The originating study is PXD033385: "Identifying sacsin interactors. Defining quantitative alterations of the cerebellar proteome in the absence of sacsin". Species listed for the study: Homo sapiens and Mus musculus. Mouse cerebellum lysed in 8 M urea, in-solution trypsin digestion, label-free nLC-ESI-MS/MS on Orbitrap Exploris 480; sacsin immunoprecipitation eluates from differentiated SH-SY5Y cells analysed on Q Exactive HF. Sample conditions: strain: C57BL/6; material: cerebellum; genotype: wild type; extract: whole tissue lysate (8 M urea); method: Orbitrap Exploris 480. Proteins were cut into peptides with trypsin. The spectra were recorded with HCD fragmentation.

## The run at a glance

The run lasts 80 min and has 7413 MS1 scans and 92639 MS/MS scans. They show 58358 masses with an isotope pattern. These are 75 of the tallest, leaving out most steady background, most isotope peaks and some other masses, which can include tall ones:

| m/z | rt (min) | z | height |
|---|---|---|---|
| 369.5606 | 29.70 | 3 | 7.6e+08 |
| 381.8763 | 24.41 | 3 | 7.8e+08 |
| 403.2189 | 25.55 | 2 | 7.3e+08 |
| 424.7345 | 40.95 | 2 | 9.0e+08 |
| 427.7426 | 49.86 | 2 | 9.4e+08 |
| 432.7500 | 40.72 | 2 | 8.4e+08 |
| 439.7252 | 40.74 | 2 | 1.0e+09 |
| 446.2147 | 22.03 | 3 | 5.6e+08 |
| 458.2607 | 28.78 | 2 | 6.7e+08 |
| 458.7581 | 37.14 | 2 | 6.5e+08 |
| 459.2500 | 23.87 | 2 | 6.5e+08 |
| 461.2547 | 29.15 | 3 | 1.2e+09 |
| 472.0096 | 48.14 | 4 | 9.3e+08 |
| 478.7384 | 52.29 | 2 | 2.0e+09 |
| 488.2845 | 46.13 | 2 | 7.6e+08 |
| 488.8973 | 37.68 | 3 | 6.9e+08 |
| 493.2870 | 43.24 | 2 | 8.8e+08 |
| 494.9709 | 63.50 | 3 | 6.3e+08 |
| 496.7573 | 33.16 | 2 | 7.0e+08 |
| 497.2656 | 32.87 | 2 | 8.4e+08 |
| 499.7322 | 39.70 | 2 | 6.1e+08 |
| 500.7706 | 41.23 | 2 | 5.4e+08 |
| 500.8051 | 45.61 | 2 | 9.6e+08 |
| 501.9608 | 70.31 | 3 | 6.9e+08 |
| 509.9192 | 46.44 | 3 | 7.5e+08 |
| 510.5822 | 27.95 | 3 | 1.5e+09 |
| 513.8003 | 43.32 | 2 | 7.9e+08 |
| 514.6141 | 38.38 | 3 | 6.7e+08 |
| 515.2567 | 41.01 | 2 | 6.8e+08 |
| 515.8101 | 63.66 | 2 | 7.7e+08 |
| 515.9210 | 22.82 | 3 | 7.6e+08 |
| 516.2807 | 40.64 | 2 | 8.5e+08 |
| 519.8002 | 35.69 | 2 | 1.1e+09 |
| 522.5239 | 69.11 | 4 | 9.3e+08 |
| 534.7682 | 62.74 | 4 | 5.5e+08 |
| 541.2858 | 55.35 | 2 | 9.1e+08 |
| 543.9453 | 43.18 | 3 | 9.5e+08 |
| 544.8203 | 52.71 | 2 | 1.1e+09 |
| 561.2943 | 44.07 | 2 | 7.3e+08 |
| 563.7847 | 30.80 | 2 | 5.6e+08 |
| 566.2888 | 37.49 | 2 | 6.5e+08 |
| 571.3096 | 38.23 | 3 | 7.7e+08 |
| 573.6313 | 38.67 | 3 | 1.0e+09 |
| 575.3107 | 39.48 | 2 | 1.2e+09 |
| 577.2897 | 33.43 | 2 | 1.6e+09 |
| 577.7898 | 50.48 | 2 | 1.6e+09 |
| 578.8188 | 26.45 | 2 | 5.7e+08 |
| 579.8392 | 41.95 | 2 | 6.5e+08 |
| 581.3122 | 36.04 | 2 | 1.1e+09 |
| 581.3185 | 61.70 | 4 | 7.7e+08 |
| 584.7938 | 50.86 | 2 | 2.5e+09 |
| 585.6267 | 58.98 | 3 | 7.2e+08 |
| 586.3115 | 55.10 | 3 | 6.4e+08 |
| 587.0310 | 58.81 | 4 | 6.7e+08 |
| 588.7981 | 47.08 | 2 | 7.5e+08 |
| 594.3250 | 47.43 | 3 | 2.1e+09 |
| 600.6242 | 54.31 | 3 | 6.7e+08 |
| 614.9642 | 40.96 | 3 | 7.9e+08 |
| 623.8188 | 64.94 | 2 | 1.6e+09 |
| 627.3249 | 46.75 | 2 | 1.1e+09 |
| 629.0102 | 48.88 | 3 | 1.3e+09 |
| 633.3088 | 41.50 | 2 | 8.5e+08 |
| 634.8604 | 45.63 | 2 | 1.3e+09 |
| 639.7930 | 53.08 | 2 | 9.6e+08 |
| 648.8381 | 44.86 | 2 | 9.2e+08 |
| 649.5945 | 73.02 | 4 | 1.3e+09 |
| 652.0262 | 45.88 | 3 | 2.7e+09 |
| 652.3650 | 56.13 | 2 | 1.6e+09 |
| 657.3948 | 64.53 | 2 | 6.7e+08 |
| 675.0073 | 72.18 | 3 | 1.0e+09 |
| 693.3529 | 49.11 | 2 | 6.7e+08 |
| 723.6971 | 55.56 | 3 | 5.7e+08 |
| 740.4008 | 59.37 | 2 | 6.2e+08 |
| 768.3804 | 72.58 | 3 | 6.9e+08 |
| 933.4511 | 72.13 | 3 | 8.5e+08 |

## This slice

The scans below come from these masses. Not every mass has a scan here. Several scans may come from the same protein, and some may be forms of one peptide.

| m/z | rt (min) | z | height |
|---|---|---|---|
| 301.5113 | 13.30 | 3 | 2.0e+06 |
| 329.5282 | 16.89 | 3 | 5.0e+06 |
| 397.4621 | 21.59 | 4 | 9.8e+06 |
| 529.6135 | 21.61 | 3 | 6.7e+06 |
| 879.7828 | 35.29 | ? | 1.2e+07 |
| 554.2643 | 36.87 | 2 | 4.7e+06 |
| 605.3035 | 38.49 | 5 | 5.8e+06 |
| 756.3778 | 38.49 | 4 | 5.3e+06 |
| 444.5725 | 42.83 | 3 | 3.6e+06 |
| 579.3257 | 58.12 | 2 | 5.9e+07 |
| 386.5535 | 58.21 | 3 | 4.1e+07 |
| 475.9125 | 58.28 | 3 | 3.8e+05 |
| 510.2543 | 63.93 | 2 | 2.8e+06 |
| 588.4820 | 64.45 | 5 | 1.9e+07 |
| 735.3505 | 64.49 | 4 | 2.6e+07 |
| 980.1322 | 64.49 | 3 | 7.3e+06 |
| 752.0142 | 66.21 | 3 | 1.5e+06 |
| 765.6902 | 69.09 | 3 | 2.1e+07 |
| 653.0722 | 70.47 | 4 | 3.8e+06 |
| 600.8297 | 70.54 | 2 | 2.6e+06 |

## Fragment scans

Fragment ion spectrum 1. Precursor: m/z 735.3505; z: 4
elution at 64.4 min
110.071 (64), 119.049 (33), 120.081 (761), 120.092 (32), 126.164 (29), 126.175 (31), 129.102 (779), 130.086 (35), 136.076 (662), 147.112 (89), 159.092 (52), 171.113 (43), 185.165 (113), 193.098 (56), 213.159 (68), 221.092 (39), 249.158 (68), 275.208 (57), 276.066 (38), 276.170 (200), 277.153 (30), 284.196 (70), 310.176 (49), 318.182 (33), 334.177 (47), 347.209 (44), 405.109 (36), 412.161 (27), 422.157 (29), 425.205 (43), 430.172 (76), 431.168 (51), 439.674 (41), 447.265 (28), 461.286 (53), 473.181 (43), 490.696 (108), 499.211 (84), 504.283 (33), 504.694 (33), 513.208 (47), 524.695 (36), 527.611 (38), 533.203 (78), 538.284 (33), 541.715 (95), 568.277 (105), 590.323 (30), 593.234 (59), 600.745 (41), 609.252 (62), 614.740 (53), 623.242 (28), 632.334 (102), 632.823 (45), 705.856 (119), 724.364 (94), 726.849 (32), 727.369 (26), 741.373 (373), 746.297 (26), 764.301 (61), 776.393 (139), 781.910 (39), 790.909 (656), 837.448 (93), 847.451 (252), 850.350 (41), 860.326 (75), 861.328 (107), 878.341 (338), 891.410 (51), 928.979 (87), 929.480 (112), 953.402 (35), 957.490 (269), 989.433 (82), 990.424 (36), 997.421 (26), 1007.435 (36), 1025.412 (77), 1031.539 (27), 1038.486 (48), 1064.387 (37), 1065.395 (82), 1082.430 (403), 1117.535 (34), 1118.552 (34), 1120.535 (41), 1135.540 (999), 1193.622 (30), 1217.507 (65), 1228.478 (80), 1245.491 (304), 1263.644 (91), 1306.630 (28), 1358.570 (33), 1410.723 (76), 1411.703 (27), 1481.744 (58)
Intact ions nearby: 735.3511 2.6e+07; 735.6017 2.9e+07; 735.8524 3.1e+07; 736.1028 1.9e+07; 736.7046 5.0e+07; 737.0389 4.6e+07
Match: EYHYGNNFGYIVAFKPFDGEEWKK [0.99]
From: Contactin-1 (Cntn1, P12960)
Labelled peaks: 147.112 (y1); 275.208 (y2); 461.286 (y3); 590.323 (y4); 776.393 (y6); 891.410 (y7); 1038.486 (y8); 1135.540 (y9); 568.277 (y9++); 1263.644 (y10); 705.856 (y11++); 1481.744 (y12); 741.373 (y12++); 790.909 (y13++); 527.611 (y13+++); 847.451 (y14++); 928.979 (y15++); 957.490 (y16++); 430.172 (b3); 593.234 (b4); 764.301 (b6); 878.341 (b7); 439.674 (b7++); 1025.412 (b8); 513.208 (b8++); 1082.430 (b9); 541.715 (b9++); 1245.491 (b10); 623.242 (b10++); 1358.570 (b11); 129.102 (y1-H2O); 130.086 (y1-NH3); 1117.535 (y9-H2O); 781.910 (y13-H2O++); 412.161 (b3-H2O); 746.297 (b6-H2O); 860.326 (b7-H2O); 504.694 (b8-NH3++); 1065.395 (b9-NH3); 533.203 (b9-NH3++); 1228.478 (b10-NH3); 614.740 (b10-NH3++); 850.350 (a7); 997.421 (a8); 1217.507 (a10); 171.113 (internal-VA); 185.165 (internal-IV-CO); 193.098 (internal-YG-CO); 213.159 (internal-IV); 221.092 (internal-YG); 249.158 (internal-YI-CO); 276.170 (internal-FK); 277.153 (internal-YI); 284.196 (internal-IVA); 318.182 (internal-VAF); 334.177 (internal-GYI); 347.209 (internal-AFK); 110.071 (H immonium); 120.081 (F immonium); 136.076 (Y immonium); 159.092 (W immonium); 929.480 (y15++ M+1)

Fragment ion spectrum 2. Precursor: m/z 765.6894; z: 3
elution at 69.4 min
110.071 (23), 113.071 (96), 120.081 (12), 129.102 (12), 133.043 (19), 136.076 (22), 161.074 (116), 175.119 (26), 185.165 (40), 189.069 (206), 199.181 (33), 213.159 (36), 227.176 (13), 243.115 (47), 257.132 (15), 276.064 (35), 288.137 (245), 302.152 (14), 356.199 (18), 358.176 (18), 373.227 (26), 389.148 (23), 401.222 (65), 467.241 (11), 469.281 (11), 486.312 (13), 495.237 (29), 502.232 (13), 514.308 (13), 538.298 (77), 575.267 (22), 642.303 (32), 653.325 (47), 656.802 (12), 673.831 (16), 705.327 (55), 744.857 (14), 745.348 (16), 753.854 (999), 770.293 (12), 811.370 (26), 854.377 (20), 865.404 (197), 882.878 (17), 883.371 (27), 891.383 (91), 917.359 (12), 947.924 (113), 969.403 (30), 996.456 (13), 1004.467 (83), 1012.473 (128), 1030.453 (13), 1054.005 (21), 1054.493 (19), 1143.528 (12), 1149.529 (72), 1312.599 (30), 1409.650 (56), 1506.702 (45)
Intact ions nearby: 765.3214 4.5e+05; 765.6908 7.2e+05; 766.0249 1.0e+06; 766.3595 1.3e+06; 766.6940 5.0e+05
Match: GMVLLC(cam)DPPYHFPDDLSYR [0.99]
From: Contactin-1 (Cntn1, P12960)
Labelled peaks: 175.119 (y1); 538.298 (y4); 653.325 (y5); 865.404 (y7); 1012.473 (y8); 1149.529 (y9); 575.267 (y9++); 1312.599 (y10); 656.802 (y10++); 1409.650 (y11); 705.327 (y11++); 1506.702 (y12); 753.854 (y12++); 811.370 (y13++); 891.383 (y14++); 947.924 (y15++); 1004.467 (y16++); 1054.005 (y17++); 189.069 (b2); 288.137 (b3); 401.222 (b4); 514.308 (b5); 642.303 (b11++); 745.348 (y12-NH3++); 161.074 (a2); 373.227 (a4); 486.312 (a5); 185.165 (internal-VL-CO); 199.181 (internal-LL-CO); 213.159 (internal-VL); 227.176 (internal-LL); 276.064 (internal-C(cam)D); 358.176 (internal-PPY); 389.148 (internal-LC(cam)D); 495.237 (internal-PPYH); 502.232 (internal-LLC(cam)D); 110.071 (H immonium); 120.081 (F immonium); 133.043 (C(cam) immonium); 136.076 (Y immonium)

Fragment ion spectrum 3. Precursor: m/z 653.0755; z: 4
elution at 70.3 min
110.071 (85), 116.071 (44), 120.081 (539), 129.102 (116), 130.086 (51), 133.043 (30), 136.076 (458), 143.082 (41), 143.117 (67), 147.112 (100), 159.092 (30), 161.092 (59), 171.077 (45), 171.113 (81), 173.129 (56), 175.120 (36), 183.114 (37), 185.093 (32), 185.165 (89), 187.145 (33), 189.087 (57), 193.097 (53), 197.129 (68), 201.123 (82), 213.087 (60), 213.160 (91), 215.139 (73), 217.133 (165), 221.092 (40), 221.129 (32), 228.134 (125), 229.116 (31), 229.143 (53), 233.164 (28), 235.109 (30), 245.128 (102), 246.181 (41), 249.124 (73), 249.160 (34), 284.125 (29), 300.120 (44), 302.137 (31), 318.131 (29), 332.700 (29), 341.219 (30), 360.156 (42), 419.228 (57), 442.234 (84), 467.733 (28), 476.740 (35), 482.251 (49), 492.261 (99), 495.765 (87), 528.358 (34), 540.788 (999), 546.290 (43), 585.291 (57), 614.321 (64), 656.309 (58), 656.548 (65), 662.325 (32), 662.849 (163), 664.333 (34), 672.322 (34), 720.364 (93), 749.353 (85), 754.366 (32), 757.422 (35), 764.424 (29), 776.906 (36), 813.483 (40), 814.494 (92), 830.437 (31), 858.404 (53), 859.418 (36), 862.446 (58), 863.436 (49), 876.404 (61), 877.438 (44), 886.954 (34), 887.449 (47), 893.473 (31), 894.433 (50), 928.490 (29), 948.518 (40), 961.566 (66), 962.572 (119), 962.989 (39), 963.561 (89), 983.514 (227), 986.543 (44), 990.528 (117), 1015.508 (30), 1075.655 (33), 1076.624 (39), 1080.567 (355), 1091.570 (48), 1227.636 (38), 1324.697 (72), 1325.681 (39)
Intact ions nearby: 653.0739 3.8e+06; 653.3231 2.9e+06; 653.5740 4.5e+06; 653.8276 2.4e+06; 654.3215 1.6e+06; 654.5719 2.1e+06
Match: STEATLSFGYLDPFPPEERPEVK [0.99]
From: Contactin-1 (Cntn1, P12960)
Labelled peaks: 147.112 (y1); 246.181 (y2); 757.422 (y6); 983.514 (y8); 492.261 (y8++); 1080.567 (y9); 540.788 (y9++); 1227.636 (y10); 614.321 (y10++); 1324.697 (y11); 662.849 (y11++); 442.234 (y11+++); 720.364 (y12++); 776.906 (y13++); 886.954 (y15++); 189.087 (b2); 318.131 (b3); 129.102 (y1-H2O); 130.086 (y1-NH3); 171.077 (b2-H2O); 300.120 (b3-H2O); 585.291 (b6-H2O); 672.322 (b7-H2O); 876.404 (b9-H2O); 161.092 (a2); 173.129 (internal-LS-CO); 183.114 (internal-LS-H2O); 185.093 (internal-DP-CO); 187.145 (internal-TL-CO); 193.097 (internal-GY-CO); 197.129 (internal-TL-H2O); 201.123 (internal-LS); 213.087 (internal-DP); 215.139 (internal-TL); 217.133 (internal-PF-CO); 221.092 (internal-GY); 235.109 (internal-SF); 245.128 (internal-PF); 284.125 (internal-TEA-H2O); 302.137 (internal-TEA); 360.156 (internal-DPF); 120.081 (F immonium); 136.076 (Y immonium); 887.449 (y15++ M+1)

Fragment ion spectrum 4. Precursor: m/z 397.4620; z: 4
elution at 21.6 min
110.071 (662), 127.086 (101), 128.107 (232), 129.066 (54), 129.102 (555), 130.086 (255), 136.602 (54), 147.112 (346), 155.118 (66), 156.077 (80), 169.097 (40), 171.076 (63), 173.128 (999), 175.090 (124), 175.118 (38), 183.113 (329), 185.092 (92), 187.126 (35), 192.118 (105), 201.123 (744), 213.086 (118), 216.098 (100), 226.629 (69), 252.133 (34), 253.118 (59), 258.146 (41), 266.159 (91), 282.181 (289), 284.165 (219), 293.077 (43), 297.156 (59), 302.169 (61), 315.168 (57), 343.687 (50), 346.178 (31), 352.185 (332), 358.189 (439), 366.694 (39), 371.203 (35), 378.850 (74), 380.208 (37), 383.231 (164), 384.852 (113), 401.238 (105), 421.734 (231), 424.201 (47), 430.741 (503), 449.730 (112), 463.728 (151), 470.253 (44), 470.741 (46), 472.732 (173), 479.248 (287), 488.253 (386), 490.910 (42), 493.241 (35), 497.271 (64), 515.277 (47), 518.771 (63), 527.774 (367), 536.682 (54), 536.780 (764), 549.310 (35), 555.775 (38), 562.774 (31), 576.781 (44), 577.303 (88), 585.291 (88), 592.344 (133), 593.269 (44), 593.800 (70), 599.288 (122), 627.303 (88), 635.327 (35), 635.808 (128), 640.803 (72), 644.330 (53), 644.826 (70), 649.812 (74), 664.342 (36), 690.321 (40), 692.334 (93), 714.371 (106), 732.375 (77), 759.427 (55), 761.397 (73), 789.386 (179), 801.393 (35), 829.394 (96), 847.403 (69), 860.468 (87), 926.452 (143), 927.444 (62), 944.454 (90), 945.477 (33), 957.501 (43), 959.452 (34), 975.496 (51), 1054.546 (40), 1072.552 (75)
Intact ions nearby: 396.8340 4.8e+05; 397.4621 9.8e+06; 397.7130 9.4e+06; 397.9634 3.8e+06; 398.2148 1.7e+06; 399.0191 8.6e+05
Match: VTVTNPDTGRYVHK [0.99]
From: Contactin-1 (Cntn1, P12960)
Labelled peaks: 147.112 (y1); 759.427 (y6); 860.468 (y7); 430.741 (y7++); 975.496 (y8); 488.253 (y8++); 1072.552 (y9); 536.780 (y9++); 358.189 (y9+++); 593.800 (y10++); 644.330 (y11++); 201.123 (b2); 401.238 (b4); 515.277 (b5); 129.102 (y1-H2O); 130.086 (y1-NH3); 266.159 (y2-H2O); 421.734 (y7-H2O++); 957.501 (y8-H2O); 479.248 (y8-H2O++); 1054.546 (y9-H2O); 527.774 (y9-H2O++); 585.291 (y10-NH3++); 635.327 (y11-H2O++); 635.808 (y11-NH3++); 183.113 (b2-H2O); 282.181 (b3-H2O); 383.231 (b4-H2O); 497.271 (b5-H2O); 173.128 (a2); 185.092 (internal-PD-CO); 213.086 (internal-PD); 216.098 (internal-TN); 297.156 (internal-VTN-H2O); 302.169 (internal-TVT); 315.168 (internal-VTN); 690.321 (internal-PDTGRY); 110.071 (H immonium); 644.826 (y11++ M+1)

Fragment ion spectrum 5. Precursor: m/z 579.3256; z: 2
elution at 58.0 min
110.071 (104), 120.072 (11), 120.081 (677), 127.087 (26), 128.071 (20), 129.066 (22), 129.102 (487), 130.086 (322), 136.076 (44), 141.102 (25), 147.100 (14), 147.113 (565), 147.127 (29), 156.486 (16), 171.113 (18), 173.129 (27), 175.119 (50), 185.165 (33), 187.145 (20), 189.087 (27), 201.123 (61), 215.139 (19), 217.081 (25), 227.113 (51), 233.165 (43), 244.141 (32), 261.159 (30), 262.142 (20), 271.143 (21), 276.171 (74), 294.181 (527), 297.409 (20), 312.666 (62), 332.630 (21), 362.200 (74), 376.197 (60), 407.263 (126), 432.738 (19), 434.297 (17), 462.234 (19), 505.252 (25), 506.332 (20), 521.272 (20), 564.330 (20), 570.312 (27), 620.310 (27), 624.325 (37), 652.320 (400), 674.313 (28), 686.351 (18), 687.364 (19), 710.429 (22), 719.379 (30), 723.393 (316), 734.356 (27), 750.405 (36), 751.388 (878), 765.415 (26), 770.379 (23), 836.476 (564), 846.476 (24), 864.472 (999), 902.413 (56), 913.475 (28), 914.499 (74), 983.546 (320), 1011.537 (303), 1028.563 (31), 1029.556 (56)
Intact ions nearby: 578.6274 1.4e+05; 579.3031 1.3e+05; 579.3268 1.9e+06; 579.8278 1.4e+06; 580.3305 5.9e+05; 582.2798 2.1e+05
Match: SRGFGFVLFK [0.99]
From: Heterogeneous nuclear ribonucleoprotein D0 (Hnrnpd, Q60668) (or a close relative)
Labelled peaks: 147.113 (y1); 294.181 (y2); 407.263 (y3); 506.332 (y4); 710.429 (y6); 914.499 (y8); 244.141 (b2); 505.252 (b5); 652.320 (b6); 751.388 (b7); 376.197 (b7++); 864.472 (b8); 432.738 (b8++); 1011.537 (b9); 129.102 (y1-H2O); 130.086 (y1-NH3); 276.171 (y2-H2O); 227.113 (b2-NH3); 734.356 (b7-NH3); 624.325 (a6); 723.393 (a7); 836.476 (a8); 983.546 (a9); 570.312 (precursor-H2O++); 233.165 (internal-LF-CO); 261.159 (internal-LF); 120.081 (F immonium)

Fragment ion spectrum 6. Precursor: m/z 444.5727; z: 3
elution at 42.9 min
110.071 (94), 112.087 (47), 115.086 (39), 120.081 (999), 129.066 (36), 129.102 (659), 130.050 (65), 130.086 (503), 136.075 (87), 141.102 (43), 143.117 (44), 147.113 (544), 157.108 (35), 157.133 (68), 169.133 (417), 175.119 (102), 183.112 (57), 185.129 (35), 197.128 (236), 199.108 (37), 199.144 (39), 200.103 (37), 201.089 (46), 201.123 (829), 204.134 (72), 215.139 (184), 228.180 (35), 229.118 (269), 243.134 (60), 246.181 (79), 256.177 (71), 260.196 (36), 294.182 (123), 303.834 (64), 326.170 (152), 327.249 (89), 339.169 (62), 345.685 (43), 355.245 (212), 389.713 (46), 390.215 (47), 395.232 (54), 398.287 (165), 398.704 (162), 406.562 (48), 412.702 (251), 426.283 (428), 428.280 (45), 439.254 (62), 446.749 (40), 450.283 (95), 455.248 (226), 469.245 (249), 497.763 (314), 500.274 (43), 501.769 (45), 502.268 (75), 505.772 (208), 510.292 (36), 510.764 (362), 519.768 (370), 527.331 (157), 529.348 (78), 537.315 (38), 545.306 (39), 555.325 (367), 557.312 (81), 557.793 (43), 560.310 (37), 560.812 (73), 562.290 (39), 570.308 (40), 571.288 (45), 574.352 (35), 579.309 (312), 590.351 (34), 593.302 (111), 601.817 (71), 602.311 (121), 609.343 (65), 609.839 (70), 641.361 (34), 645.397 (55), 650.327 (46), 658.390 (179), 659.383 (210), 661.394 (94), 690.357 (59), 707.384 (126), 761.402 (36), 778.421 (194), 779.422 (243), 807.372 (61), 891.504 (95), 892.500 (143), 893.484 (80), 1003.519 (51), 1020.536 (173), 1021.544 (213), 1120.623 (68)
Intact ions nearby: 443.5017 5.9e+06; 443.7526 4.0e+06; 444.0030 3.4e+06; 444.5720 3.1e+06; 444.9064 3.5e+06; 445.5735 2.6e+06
Match: RRGFC(cam)FITFK [0.99]
From: Heterogeneous nuclear ribonucleoprotein D0 (Hnrnpd, Q60668)
Labelled peaks: 147.113 (y1); 294.182 (y2); 395.232 (y3); 157.108 (b2++); 339.169 (b5++); 412.702 (b6++); 469.245 (b7++); 519.768 (b8++); 593.302 (b9++); 129.102 (y1-H2O); 130.086 (y1-NH3); 500.274 (b4-NH3); 807.372 (b6-NH3); 510.764 (b8-H2O++); 112.087 (R-NH3 immonium); 120.081 (F immonium)
Another precursor seems to contribute: RVVAEPVELAQEFRK/4 at m/z 443.50, with 256.177 (b2); 355.245 (b3); 426.283 (b4); 450.283 (y3); 555.325 (b5); 707.384 (y5); 778.421 (y6); 891.504 (y7)

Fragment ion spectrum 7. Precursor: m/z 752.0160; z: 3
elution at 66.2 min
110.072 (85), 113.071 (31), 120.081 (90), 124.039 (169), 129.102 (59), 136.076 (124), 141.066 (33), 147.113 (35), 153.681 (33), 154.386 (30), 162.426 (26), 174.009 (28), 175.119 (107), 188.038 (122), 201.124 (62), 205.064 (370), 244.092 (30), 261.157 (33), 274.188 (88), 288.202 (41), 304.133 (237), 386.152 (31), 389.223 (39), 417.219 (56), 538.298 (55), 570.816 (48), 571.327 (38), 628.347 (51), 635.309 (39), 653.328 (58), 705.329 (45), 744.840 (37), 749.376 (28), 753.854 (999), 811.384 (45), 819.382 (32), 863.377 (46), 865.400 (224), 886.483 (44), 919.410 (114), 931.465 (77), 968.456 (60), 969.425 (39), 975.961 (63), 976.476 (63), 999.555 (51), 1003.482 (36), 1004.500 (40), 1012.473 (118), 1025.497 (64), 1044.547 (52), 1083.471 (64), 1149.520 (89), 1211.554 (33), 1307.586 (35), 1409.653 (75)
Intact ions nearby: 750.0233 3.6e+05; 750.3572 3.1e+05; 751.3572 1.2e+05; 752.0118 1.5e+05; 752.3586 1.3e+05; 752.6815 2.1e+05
Compared with scan 2, this peptide measures about 41.02 Da lighter. Shared peaks include scan 2's y4, y5, y7, y8, y9, y11, y11++ and y12++.
Match: GM(ox)VLLCDPPYHFPDDLSYR [0.99]
From: Contactin-1 (Cntn1, P12960)
Labelled peaks: 175.119 (y1); 538.298 (y4); 653.328 (y5); 865.400 (y7); 1012.473 (y8); 1149.520 (y9); 1409.653 (y11); 705.329 (y11++); 753.854 (y12++); 919.410 (y15++); 975.961 (y16++); 1025.497 (y17++); 205.064 (b2); 304.133 (b3); 417.219 (b4); 635.309 (y5-H2O); 744.840 (y12-H2O++); 141.066 (b2-CH4SO); 389.223 (a4); 201.124 (internal-LS); 110.072 (H immonium); 120.081 (F immonium); 136.076 (Y immonium)

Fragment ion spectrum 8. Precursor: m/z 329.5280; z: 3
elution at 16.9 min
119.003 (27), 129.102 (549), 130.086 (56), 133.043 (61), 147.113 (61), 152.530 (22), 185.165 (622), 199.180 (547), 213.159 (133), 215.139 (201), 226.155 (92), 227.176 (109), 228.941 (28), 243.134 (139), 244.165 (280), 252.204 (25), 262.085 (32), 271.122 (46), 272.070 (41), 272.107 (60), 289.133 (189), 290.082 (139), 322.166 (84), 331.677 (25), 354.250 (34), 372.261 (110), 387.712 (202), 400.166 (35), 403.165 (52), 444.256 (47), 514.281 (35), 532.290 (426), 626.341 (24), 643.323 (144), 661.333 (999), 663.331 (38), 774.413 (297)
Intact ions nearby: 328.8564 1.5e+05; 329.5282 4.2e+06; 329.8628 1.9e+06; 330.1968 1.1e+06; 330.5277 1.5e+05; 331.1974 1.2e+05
Match: VIIEC(cam)KPK [0.99]
From: Contactin-1 (Cntn1, P12960)
Labelled peaks: 147.113 (y1); 244.165 (y2); 372.261 (y3); 532.290 (y4); 661.333 (y5); 774.413 (y6); 387.712 (y6++); 444.256 (y7++); 213.159 (b2); 129.102 (y1-H2O); 130.086 (y1-NH3); 226.155 (y2-H2O); 354.250 (y3-H2O); 514.281 (y4-H2O); 643.323 (y5-H2O); 322.166 (y5-H2O++); 185.165 (a2); 199.180 (internal-II-CO); 215.139 (internal-IE-CO); 227.176 (internal-II); 243.134 (internal-IE); 262.085 (internal-EC(cam)-CO); 272.070 (internal-EC(cam)-H2O); 289.133 (internal-C(cam)K); 290.082 (internal-EC(cam)); 403.165 (internal-IEC(cam)); 133.043 (C(cam) immonium)

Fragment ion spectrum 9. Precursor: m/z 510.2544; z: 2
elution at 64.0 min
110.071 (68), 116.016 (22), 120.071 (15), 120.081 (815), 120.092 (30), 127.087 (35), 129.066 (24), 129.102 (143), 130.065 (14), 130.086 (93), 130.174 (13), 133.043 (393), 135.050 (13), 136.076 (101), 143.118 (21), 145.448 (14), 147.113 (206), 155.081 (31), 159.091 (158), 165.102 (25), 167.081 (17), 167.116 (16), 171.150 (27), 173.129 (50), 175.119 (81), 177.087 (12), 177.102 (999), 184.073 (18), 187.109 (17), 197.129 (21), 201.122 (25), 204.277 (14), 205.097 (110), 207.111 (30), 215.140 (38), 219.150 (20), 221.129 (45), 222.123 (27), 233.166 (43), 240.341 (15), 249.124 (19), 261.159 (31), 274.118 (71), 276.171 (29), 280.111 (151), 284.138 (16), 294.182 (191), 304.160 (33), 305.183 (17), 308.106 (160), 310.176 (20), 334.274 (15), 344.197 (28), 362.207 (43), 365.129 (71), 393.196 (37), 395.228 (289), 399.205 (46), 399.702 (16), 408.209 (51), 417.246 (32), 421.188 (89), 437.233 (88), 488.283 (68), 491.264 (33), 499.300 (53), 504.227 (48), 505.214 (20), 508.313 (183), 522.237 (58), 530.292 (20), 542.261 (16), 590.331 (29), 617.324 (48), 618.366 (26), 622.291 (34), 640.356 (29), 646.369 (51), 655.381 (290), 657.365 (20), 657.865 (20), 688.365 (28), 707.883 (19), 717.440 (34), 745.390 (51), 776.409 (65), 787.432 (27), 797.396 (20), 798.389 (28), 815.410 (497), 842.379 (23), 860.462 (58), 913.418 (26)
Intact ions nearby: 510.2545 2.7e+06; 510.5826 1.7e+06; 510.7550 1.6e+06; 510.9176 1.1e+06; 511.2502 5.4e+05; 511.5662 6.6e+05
Against scan 6, this peptide measures about 312.20 Da lighter. The peaks in common include scan 6's y1, y2 and y3.
Match: GFC(cam)FITFK [0.99]
From: Heterogeneous nuclear ribonucleoprotein D0 (Hnrnpd, Q60668)
Labelled peaks: 147.113 (y1); 294.182 (y2); 395.228 (y3); 508.313 (y4); 655.381 (y5); 815.410 (y6); 408.209 (y6++); 205.097 (b2); 365.129 (b3); 129.102 (y1-H2O); 130.086 (y1-NH3); 276.171 (y2-H2O); 797.396 (y6-H2O); 798.389 (y6-NH3); 399.205 (y6-H2O++); 177.102 (a2); 197.129 (internal-IT-H2O); 215.140 (internal-IT); 221.129 (internal-TF-CO); 233.166 (internal-FI-CO); 249.124 (internal-TF); 261.159 (internal-FI); 280.111 (internal-FC(cam)-CO); 308.106 (internal-FC(cam)); 344.197 (internal-FIT-H2O); 362.207 (internal-FIT); 421.188 (internal-C(cam)FI); 522.237 (internal-C(cam)FIT); 120.081 (F immonium); 133.043 (C(cam) immonium)

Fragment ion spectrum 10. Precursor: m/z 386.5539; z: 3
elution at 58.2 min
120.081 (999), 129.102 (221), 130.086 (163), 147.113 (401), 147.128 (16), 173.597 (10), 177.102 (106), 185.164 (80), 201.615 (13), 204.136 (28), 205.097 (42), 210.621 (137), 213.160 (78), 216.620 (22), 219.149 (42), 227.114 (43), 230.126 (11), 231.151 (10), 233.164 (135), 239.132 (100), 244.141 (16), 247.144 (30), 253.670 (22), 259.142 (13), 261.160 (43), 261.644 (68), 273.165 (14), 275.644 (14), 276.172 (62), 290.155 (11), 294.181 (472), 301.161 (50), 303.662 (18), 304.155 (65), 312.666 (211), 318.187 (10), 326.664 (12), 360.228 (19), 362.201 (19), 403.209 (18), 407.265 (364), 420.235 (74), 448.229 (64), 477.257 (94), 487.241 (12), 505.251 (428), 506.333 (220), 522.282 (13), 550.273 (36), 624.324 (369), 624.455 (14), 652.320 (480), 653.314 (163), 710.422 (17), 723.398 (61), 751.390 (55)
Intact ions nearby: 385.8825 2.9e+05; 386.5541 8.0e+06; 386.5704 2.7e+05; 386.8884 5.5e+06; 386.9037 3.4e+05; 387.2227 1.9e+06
Same neutral mass as scan 5, in a different charge state and at about the same time. Shared peaks include scan 5's b5, b6, b7, y1, y2, y3, y4 and y6.
Match: SRGFGFVLFK [0.99]
From: Heterogeneous nuclear ribonucleoprotein D0 (Hnrnpd, Q60668) (or a close relative)
Labelled peaks: 147.113 (y1); 294.181 (y2); 407.265 (y3); 204.136 (y3++); 506.333 (y4); 253.670 (y4++); 710.422 (y6); 244.141 (b2); 301.161 (b3); 448.229 (b4); 505.251 (b5); 652.320 (b6); 326.664 (b6++); 751.390 (b7); 129.102 (y1-H2O); 130.086 (y1-NH3); 276.172 (y2-H2O); 227.114 (b2-NH3); 487.241 (b5-H2O); 273.165 (a3); 420.235 (a4); 477.257 (a5); 624.324 (a6); 723.398 (a7); 177.102 (internal-GF-CO); 185.164 (internal-VL-CO); 205.097 (internal-GF); 213.160 (internal-VL); 219.149 (internal-FV-CO); 233.164 (internal-LF-CO); 247.144 (internal-FV); 261.160 (internal-LF); 360.228 (internal-FVL); 120.081 (F immonium)

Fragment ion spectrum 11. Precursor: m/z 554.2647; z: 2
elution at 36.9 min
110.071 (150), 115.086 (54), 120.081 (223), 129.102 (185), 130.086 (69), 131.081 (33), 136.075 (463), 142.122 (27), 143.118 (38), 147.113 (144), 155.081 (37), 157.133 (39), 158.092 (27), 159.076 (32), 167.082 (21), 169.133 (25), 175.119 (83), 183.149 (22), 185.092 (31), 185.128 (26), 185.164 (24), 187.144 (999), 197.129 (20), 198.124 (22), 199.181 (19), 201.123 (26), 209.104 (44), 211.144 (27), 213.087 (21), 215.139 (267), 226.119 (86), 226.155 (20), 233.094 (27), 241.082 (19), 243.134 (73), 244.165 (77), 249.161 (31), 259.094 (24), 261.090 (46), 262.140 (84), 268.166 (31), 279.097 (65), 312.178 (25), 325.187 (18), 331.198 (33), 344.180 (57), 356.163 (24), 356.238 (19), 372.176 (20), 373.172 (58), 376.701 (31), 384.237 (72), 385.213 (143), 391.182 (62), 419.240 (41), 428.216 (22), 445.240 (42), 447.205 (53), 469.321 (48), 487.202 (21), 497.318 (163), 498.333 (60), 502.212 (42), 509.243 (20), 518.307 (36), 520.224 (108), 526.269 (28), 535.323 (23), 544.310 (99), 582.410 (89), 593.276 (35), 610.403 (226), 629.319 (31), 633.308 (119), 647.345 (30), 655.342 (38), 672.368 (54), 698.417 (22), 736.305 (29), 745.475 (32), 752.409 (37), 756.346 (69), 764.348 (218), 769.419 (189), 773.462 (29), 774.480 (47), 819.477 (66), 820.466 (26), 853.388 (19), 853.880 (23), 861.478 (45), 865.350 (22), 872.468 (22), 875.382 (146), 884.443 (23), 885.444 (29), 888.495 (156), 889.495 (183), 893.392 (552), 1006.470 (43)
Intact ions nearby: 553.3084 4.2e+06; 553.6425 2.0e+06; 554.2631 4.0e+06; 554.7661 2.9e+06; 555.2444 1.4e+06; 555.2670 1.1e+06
Match: TLEMLEEDK [0.99]
From: Pleckstrin homology domain-containing family D member 1 (Plekhd1, B2RPU2)
Labelled peaks: 147.113 (y1); 262.140 (y2); 391.182 (y3); 520.224 (y4); 633.308 (y5); 764.348 (y6); 893.392 (y7); 1006.470 (y8); 215.139 (b2); 344.180 (b3); 129.102 (y1-H2O); 130.086 (y1-NH3); 373.172 (y3-H2O); 502.212 (y4-H2O); 875.382 (y7-H2O); 197.129 (b2-H2O); 187.144 (a2); 372.176 (internal-LEE); 487.202 (internal-LEED)
Another precursor seems to contribute: RQVLLYDPQVNSPK/3 at m/z 552.97, with 244.165 (y2); 331.198 (y3); 384.237 (b3); 445.240 (y4); 497.318 (b4); 544.310 (y5); 610.403 (b5); 672.368 (y6); 769.419 (y7); 773.462 (b6); 884.443 (y8); 888.495 (b7)

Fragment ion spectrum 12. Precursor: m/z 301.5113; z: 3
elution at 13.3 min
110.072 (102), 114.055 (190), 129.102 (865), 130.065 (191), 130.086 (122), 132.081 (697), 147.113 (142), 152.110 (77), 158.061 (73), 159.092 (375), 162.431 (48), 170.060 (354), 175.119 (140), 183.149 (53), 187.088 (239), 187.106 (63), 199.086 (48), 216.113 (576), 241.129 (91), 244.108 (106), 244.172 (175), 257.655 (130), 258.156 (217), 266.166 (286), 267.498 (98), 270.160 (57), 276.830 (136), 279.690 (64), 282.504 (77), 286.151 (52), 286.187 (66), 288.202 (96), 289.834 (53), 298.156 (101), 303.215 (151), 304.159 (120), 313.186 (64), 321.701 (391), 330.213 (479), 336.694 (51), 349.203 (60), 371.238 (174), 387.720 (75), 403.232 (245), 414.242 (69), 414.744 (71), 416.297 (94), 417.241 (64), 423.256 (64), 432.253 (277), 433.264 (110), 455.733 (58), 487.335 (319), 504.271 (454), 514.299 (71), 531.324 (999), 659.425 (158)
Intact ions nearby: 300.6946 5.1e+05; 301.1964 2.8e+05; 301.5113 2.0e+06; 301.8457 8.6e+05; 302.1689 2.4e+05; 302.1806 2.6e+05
Match: GWKVERK [0.99]
From: Elongation factor 1-alpha 2 (Eef1a2, P62631)
Labelled peaks: 147.113 (y1); 303.215 (y2); 152.110 (y2++); 432.253 (y3); 531.324 (y4); 266.166 (y4++); 659.425 (y5); 330.213 (y5++); 423.256 (y6++); 282.504 (y6+++); 244.108 (b2); 129.102 (y1-H2O); 130.086 (y1-NH3); 286.187 (y2-NH3); 414.242 (y3-H2O); 514.299 (y4-NH3); 257.655 (y4-NH3++); 321.701 (y5-NH3++); 414.744 (y6-NH3++); 216.113 (a2); 258.156 (internal-ER-CO); 286.151 (internal-ER); 159.092 (W immonium)

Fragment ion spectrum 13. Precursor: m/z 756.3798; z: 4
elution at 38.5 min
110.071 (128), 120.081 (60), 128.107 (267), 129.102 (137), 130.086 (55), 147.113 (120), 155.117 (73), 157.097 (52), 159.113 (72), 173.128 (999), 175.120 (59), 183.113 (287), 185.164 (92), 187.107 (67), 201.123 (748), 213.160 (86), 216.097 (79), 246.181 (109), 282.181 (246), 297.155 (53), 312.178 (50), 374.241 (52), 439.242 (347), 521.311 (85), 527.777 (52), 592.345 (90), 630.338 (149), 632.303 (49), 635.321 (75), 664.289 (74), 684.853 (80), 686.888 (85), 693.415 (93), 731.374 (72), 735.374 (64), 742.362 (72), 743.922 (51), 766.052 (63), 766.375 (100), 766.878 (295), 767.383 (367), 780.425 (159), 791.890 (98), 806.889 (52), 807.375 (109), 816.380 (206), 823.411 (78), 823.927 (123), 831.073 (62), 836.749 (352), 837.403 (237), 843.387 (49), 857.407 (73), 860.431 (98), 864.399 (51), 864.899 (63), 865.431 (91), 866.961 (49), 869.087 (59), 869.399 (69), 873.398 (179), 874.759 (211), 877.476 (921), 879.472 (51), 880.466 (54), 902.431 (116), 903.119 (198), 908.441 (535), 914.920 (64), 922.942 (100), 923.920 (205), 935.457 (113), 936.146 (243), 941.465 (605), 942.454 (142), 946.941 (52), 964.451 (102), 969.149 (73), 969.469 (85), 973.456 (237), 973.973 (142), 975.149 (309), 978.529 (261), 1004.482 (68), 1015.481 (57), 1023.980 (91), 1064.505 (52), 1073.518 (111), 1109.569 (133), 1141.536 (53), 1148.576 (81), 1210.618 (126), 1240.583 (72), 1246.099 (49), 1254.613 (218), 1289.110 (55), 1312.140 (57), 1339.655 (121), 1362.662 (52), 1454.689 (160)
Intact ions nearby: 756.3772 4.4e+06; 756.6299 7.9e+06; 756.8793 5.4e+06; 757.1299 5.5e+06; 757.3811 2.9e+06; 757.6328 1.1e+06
Compared with scan 4, the neutral mass is about 1435.67 Da heavier. Recurring here: scan 4's b2 and y1. Moved by the same mass, divided by the ion's charge: that scan's y7++ to 1148.576 (y20++ here), y9++ to 1254.613 (y22++ here), y9+++ to 836.749 (y22+++ here).
Match: VTVTNPDTGRYVHKDETMTPSTAFQVK [0.99]
From: Contactin-1 (Cntn1, P12960)
Labelled peaks: 147.113 (y1); 246.181 (y2); 374.241 (y3); 521.311 (y4); 592.345 (y5); 780.425 (y7); 877.476 (y8); 439.242 (y8++); 978.529 (y9); 1109.569 (y10); 1210.618 (y11); 1339.655 (y12); 1454.689 (y13); 791.890 (y14++); 860.431 (y15++); 1148.576 (y20++); 766.052 (y20+++); 1254.613 (y22++); 836.749 (y22+++); 874.759 (y23+++); 908.441 (y24+++); 941.465 (y25+++); 975.149 (y26+++); 201.123 (b2); 1073.518 (b19++); 129.102 (y1-H2O); 130.086 (y1-NH3); 1246.099 (y22-NH3++); 183.113 (b2-H2O); 282.181 (b3-H2O); 1064.505 (b19-H2O++); 173.128 (a2); 216.097 (internal-TN); 632.303 (internal-PSTAFQ); 110.071 (H immonium); 120.081 (F immonium)

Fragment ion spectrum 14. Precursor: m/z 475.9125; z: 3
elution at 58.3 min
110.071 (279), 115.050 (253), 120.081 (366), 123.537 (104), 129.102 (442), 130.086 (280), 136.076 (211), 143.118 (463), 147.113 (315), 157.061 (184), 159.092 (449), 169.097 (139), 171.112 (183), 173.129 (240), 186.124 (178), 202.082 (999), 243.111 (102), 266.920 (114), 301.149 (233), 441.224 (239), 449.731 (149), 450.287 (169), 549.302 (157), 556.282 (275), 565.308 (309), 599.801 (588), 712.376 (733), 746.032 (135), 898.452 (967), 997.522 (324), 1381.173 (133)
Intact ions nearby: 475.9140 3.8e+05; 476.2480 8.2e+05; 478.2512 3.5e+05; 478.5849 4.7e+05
Match: GGLSNVWFDRFK [0.85] / GGISNVWFDRFK [0.10]
I/L variants: identical fragment masses.
From: Lysophospholipase-like protein 1 (Lyplal1, Q3UFF7)
Labelled peaks under the best match: 147.113 (y1); 450.287 (y3); 565.308 (y4); 712.376 (y5); 898.452 (y6); 449.731 (y6++); 997.522 (y7); 556.282 (y8++); 599.801 (y9++); 115.050 (b2); 129.102 (y1-H2O); 130.086 (y1-NH3); 143.118 (internal-GL-CO); 171.112 (internal-GL); 202.082 (internal-SN); 301.149 (internal-SNV); 120.081 (F immonium); 159.092 (W immonium)

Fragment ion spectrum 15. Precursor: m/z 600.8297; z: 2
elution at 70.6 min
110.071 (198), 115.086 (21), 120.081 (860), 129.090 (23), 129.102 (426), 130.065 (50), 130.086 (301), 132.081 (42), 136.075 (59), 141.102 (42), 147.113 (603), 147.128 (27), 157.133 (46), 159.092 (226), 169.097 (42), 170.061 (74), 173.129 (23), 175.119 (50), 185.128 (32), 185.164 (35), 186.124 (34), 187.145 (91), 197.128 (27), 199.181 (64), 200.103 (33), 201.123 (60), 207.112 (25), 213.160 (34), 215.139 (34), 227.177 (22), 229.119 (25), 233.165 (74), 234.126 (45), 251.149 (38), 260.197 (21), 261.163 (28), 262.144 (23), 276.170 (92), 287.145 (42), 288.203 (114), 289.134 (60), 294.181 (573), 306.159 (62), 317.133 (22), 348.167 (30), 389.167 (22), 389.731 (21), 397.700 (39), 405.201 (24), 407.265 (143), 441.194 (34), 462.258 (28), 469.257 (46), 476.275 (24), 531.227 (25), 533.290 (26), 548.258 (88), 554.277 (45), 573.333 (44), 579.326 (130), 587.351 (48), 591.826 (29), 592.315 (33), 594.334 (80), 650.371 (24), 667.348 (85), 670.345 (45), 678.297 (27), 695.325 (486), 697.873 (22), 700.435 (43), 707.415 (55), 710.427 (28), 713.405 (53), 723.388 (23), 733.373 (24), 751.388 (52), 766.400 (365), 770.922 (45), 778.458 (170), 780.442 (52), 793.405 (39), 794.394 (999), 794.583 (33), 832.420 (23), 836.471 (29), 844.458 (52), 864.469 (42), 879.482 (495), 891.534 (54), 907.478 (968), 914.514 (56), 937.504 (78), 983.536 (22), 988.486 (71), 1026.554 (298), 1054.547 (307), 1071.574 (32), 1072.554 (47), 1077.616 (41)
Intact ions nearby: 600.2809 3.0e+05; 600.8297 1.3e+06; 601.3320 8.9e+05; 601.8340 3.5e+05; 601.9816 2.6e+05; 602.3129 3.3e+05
Relative to scan 10, the neutral mass is about 43.00 Da heavier. Recurring here: that scan's y1, y2, y3 and y6. Shifted by that mass, divided by the ion's charge: that scan's b2 to 287.145, b5 to 548.258, b6 to 695.325, b6++ to 348.167, b7 to 794.394.
Match: (carb)-SRGFGFVLFK [0.70] / something else [0.30]
From: Heterogeneous nuclear ribonucleoprotein D0 (Hnrnpd, Q60668) (or a close relative), if the peptide is right
Labelled peaks: 147.113 (y1); 294.181 (y2); 407.265 (y3); 710.427 (y6); 914.514 (y8); 287.145 (b2); 548.258 (b5); 695.325 (b6); 348.167 (b6++); 794.394 (b7); 397.700 (b7++); 907.478 (b8); 1054.547 (b9); 129.102 (y1-H2O); 130.086 (y1-NH3); 276.170 (y2-H2O); 531.227 (b5-NH3); 678.297 (b6-NH3); 766.400 (a7); 879.482 (a8); 1026.554 (a9); 591.826 (precursor-H2O++); 592.315 (precursor-NH3++); 185.164 (internal-VL-CO); 213.160 (internal-VL); 120.081 (F immonium)

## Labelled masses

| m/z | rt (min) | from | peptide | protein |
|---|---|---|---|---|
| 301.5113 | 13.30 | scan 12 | GWKVERK | Eef1a2 |
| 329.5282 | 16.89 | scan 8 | VIIEC(cam)KPK | Cntn1 |
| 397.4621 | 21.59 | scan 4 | VTVTNPDTGRYVHK | Cntn1 |
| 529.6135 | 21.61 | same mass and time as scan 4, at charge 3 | VTVTNPDTGRYVHK | Cntn1 |
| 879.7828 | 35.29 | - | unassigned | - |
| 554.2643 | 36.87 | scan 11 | TLEMLEEDK | Plekhd1 |
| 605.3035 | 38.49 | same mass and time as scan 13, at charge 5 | VTVTNPDTGRYVHKDETMTPSTAFQVK | Cntn1 |
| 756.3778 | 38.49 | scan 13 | VTVTNPDTGRYVHKDETMTPSTAFQVK | Cntn1 |
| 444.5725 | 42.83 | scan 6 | RRGFC(cam)FITFK | Hnrnpd |
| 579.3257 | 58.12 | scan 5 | SRGFGFVLFK | Hnrnpd (or a close relative) |
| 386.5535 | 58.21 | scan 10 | SRGFGFVLFK | Hnrnpd (or a close relative) |
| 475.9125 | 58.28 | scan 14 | GGLSNVWFDRFK | Lyplal1 |
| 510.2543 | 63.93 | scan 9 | GFC(cam)FITFK | Hnrnpd |
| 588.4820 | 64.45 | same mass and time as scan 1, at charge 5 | EYHYGNNFGYIVAFKPFDGEEWKK | Cntn1 |
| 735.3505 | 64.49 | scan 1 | EYHYGNNFGYIVAFKPFDGEEWKK | Cntn1 |
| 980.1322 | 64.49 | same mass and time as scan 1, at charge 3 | EYHYGNNFGYIVAFKPFDGEEWKK | Cntn1 |
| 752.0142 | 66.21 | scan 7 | GM(ox)VLLCDPPYHFPDDLSYR | Cntn1 |
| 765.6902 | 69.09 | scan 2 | GMVLLC(cam)DPPYHFPDDLSYR | Cntn1 |
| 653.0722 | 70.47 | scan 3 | STEATLSFGYLDPFPPEERPEVK | Cntn1 |
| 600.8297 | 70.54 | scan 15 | (carb)-SRGFGFVLFK (uncertain) | Hnrnpd (or a close relative), if the peptide is right |

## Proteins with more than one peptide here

- Scans 1, 2, 3, 4, 7, 8 and 13: 6 peptides of Contactin-1 (Cntn1, P12960). These scans cover residues 125-147, 153-171, 432-439 and 735-785 of its 1020 residues.
- Scans 5, 6, 9 and 10: 3 peptides of Heterogeneous nuclear ribonucleoprotein D0 (Hnrnpd, Q60668). These scans cover residues 137-146 and 222-231 of its 355 residues. 1 of the peptides could also come from a close relative. Scan 15 may belong here too.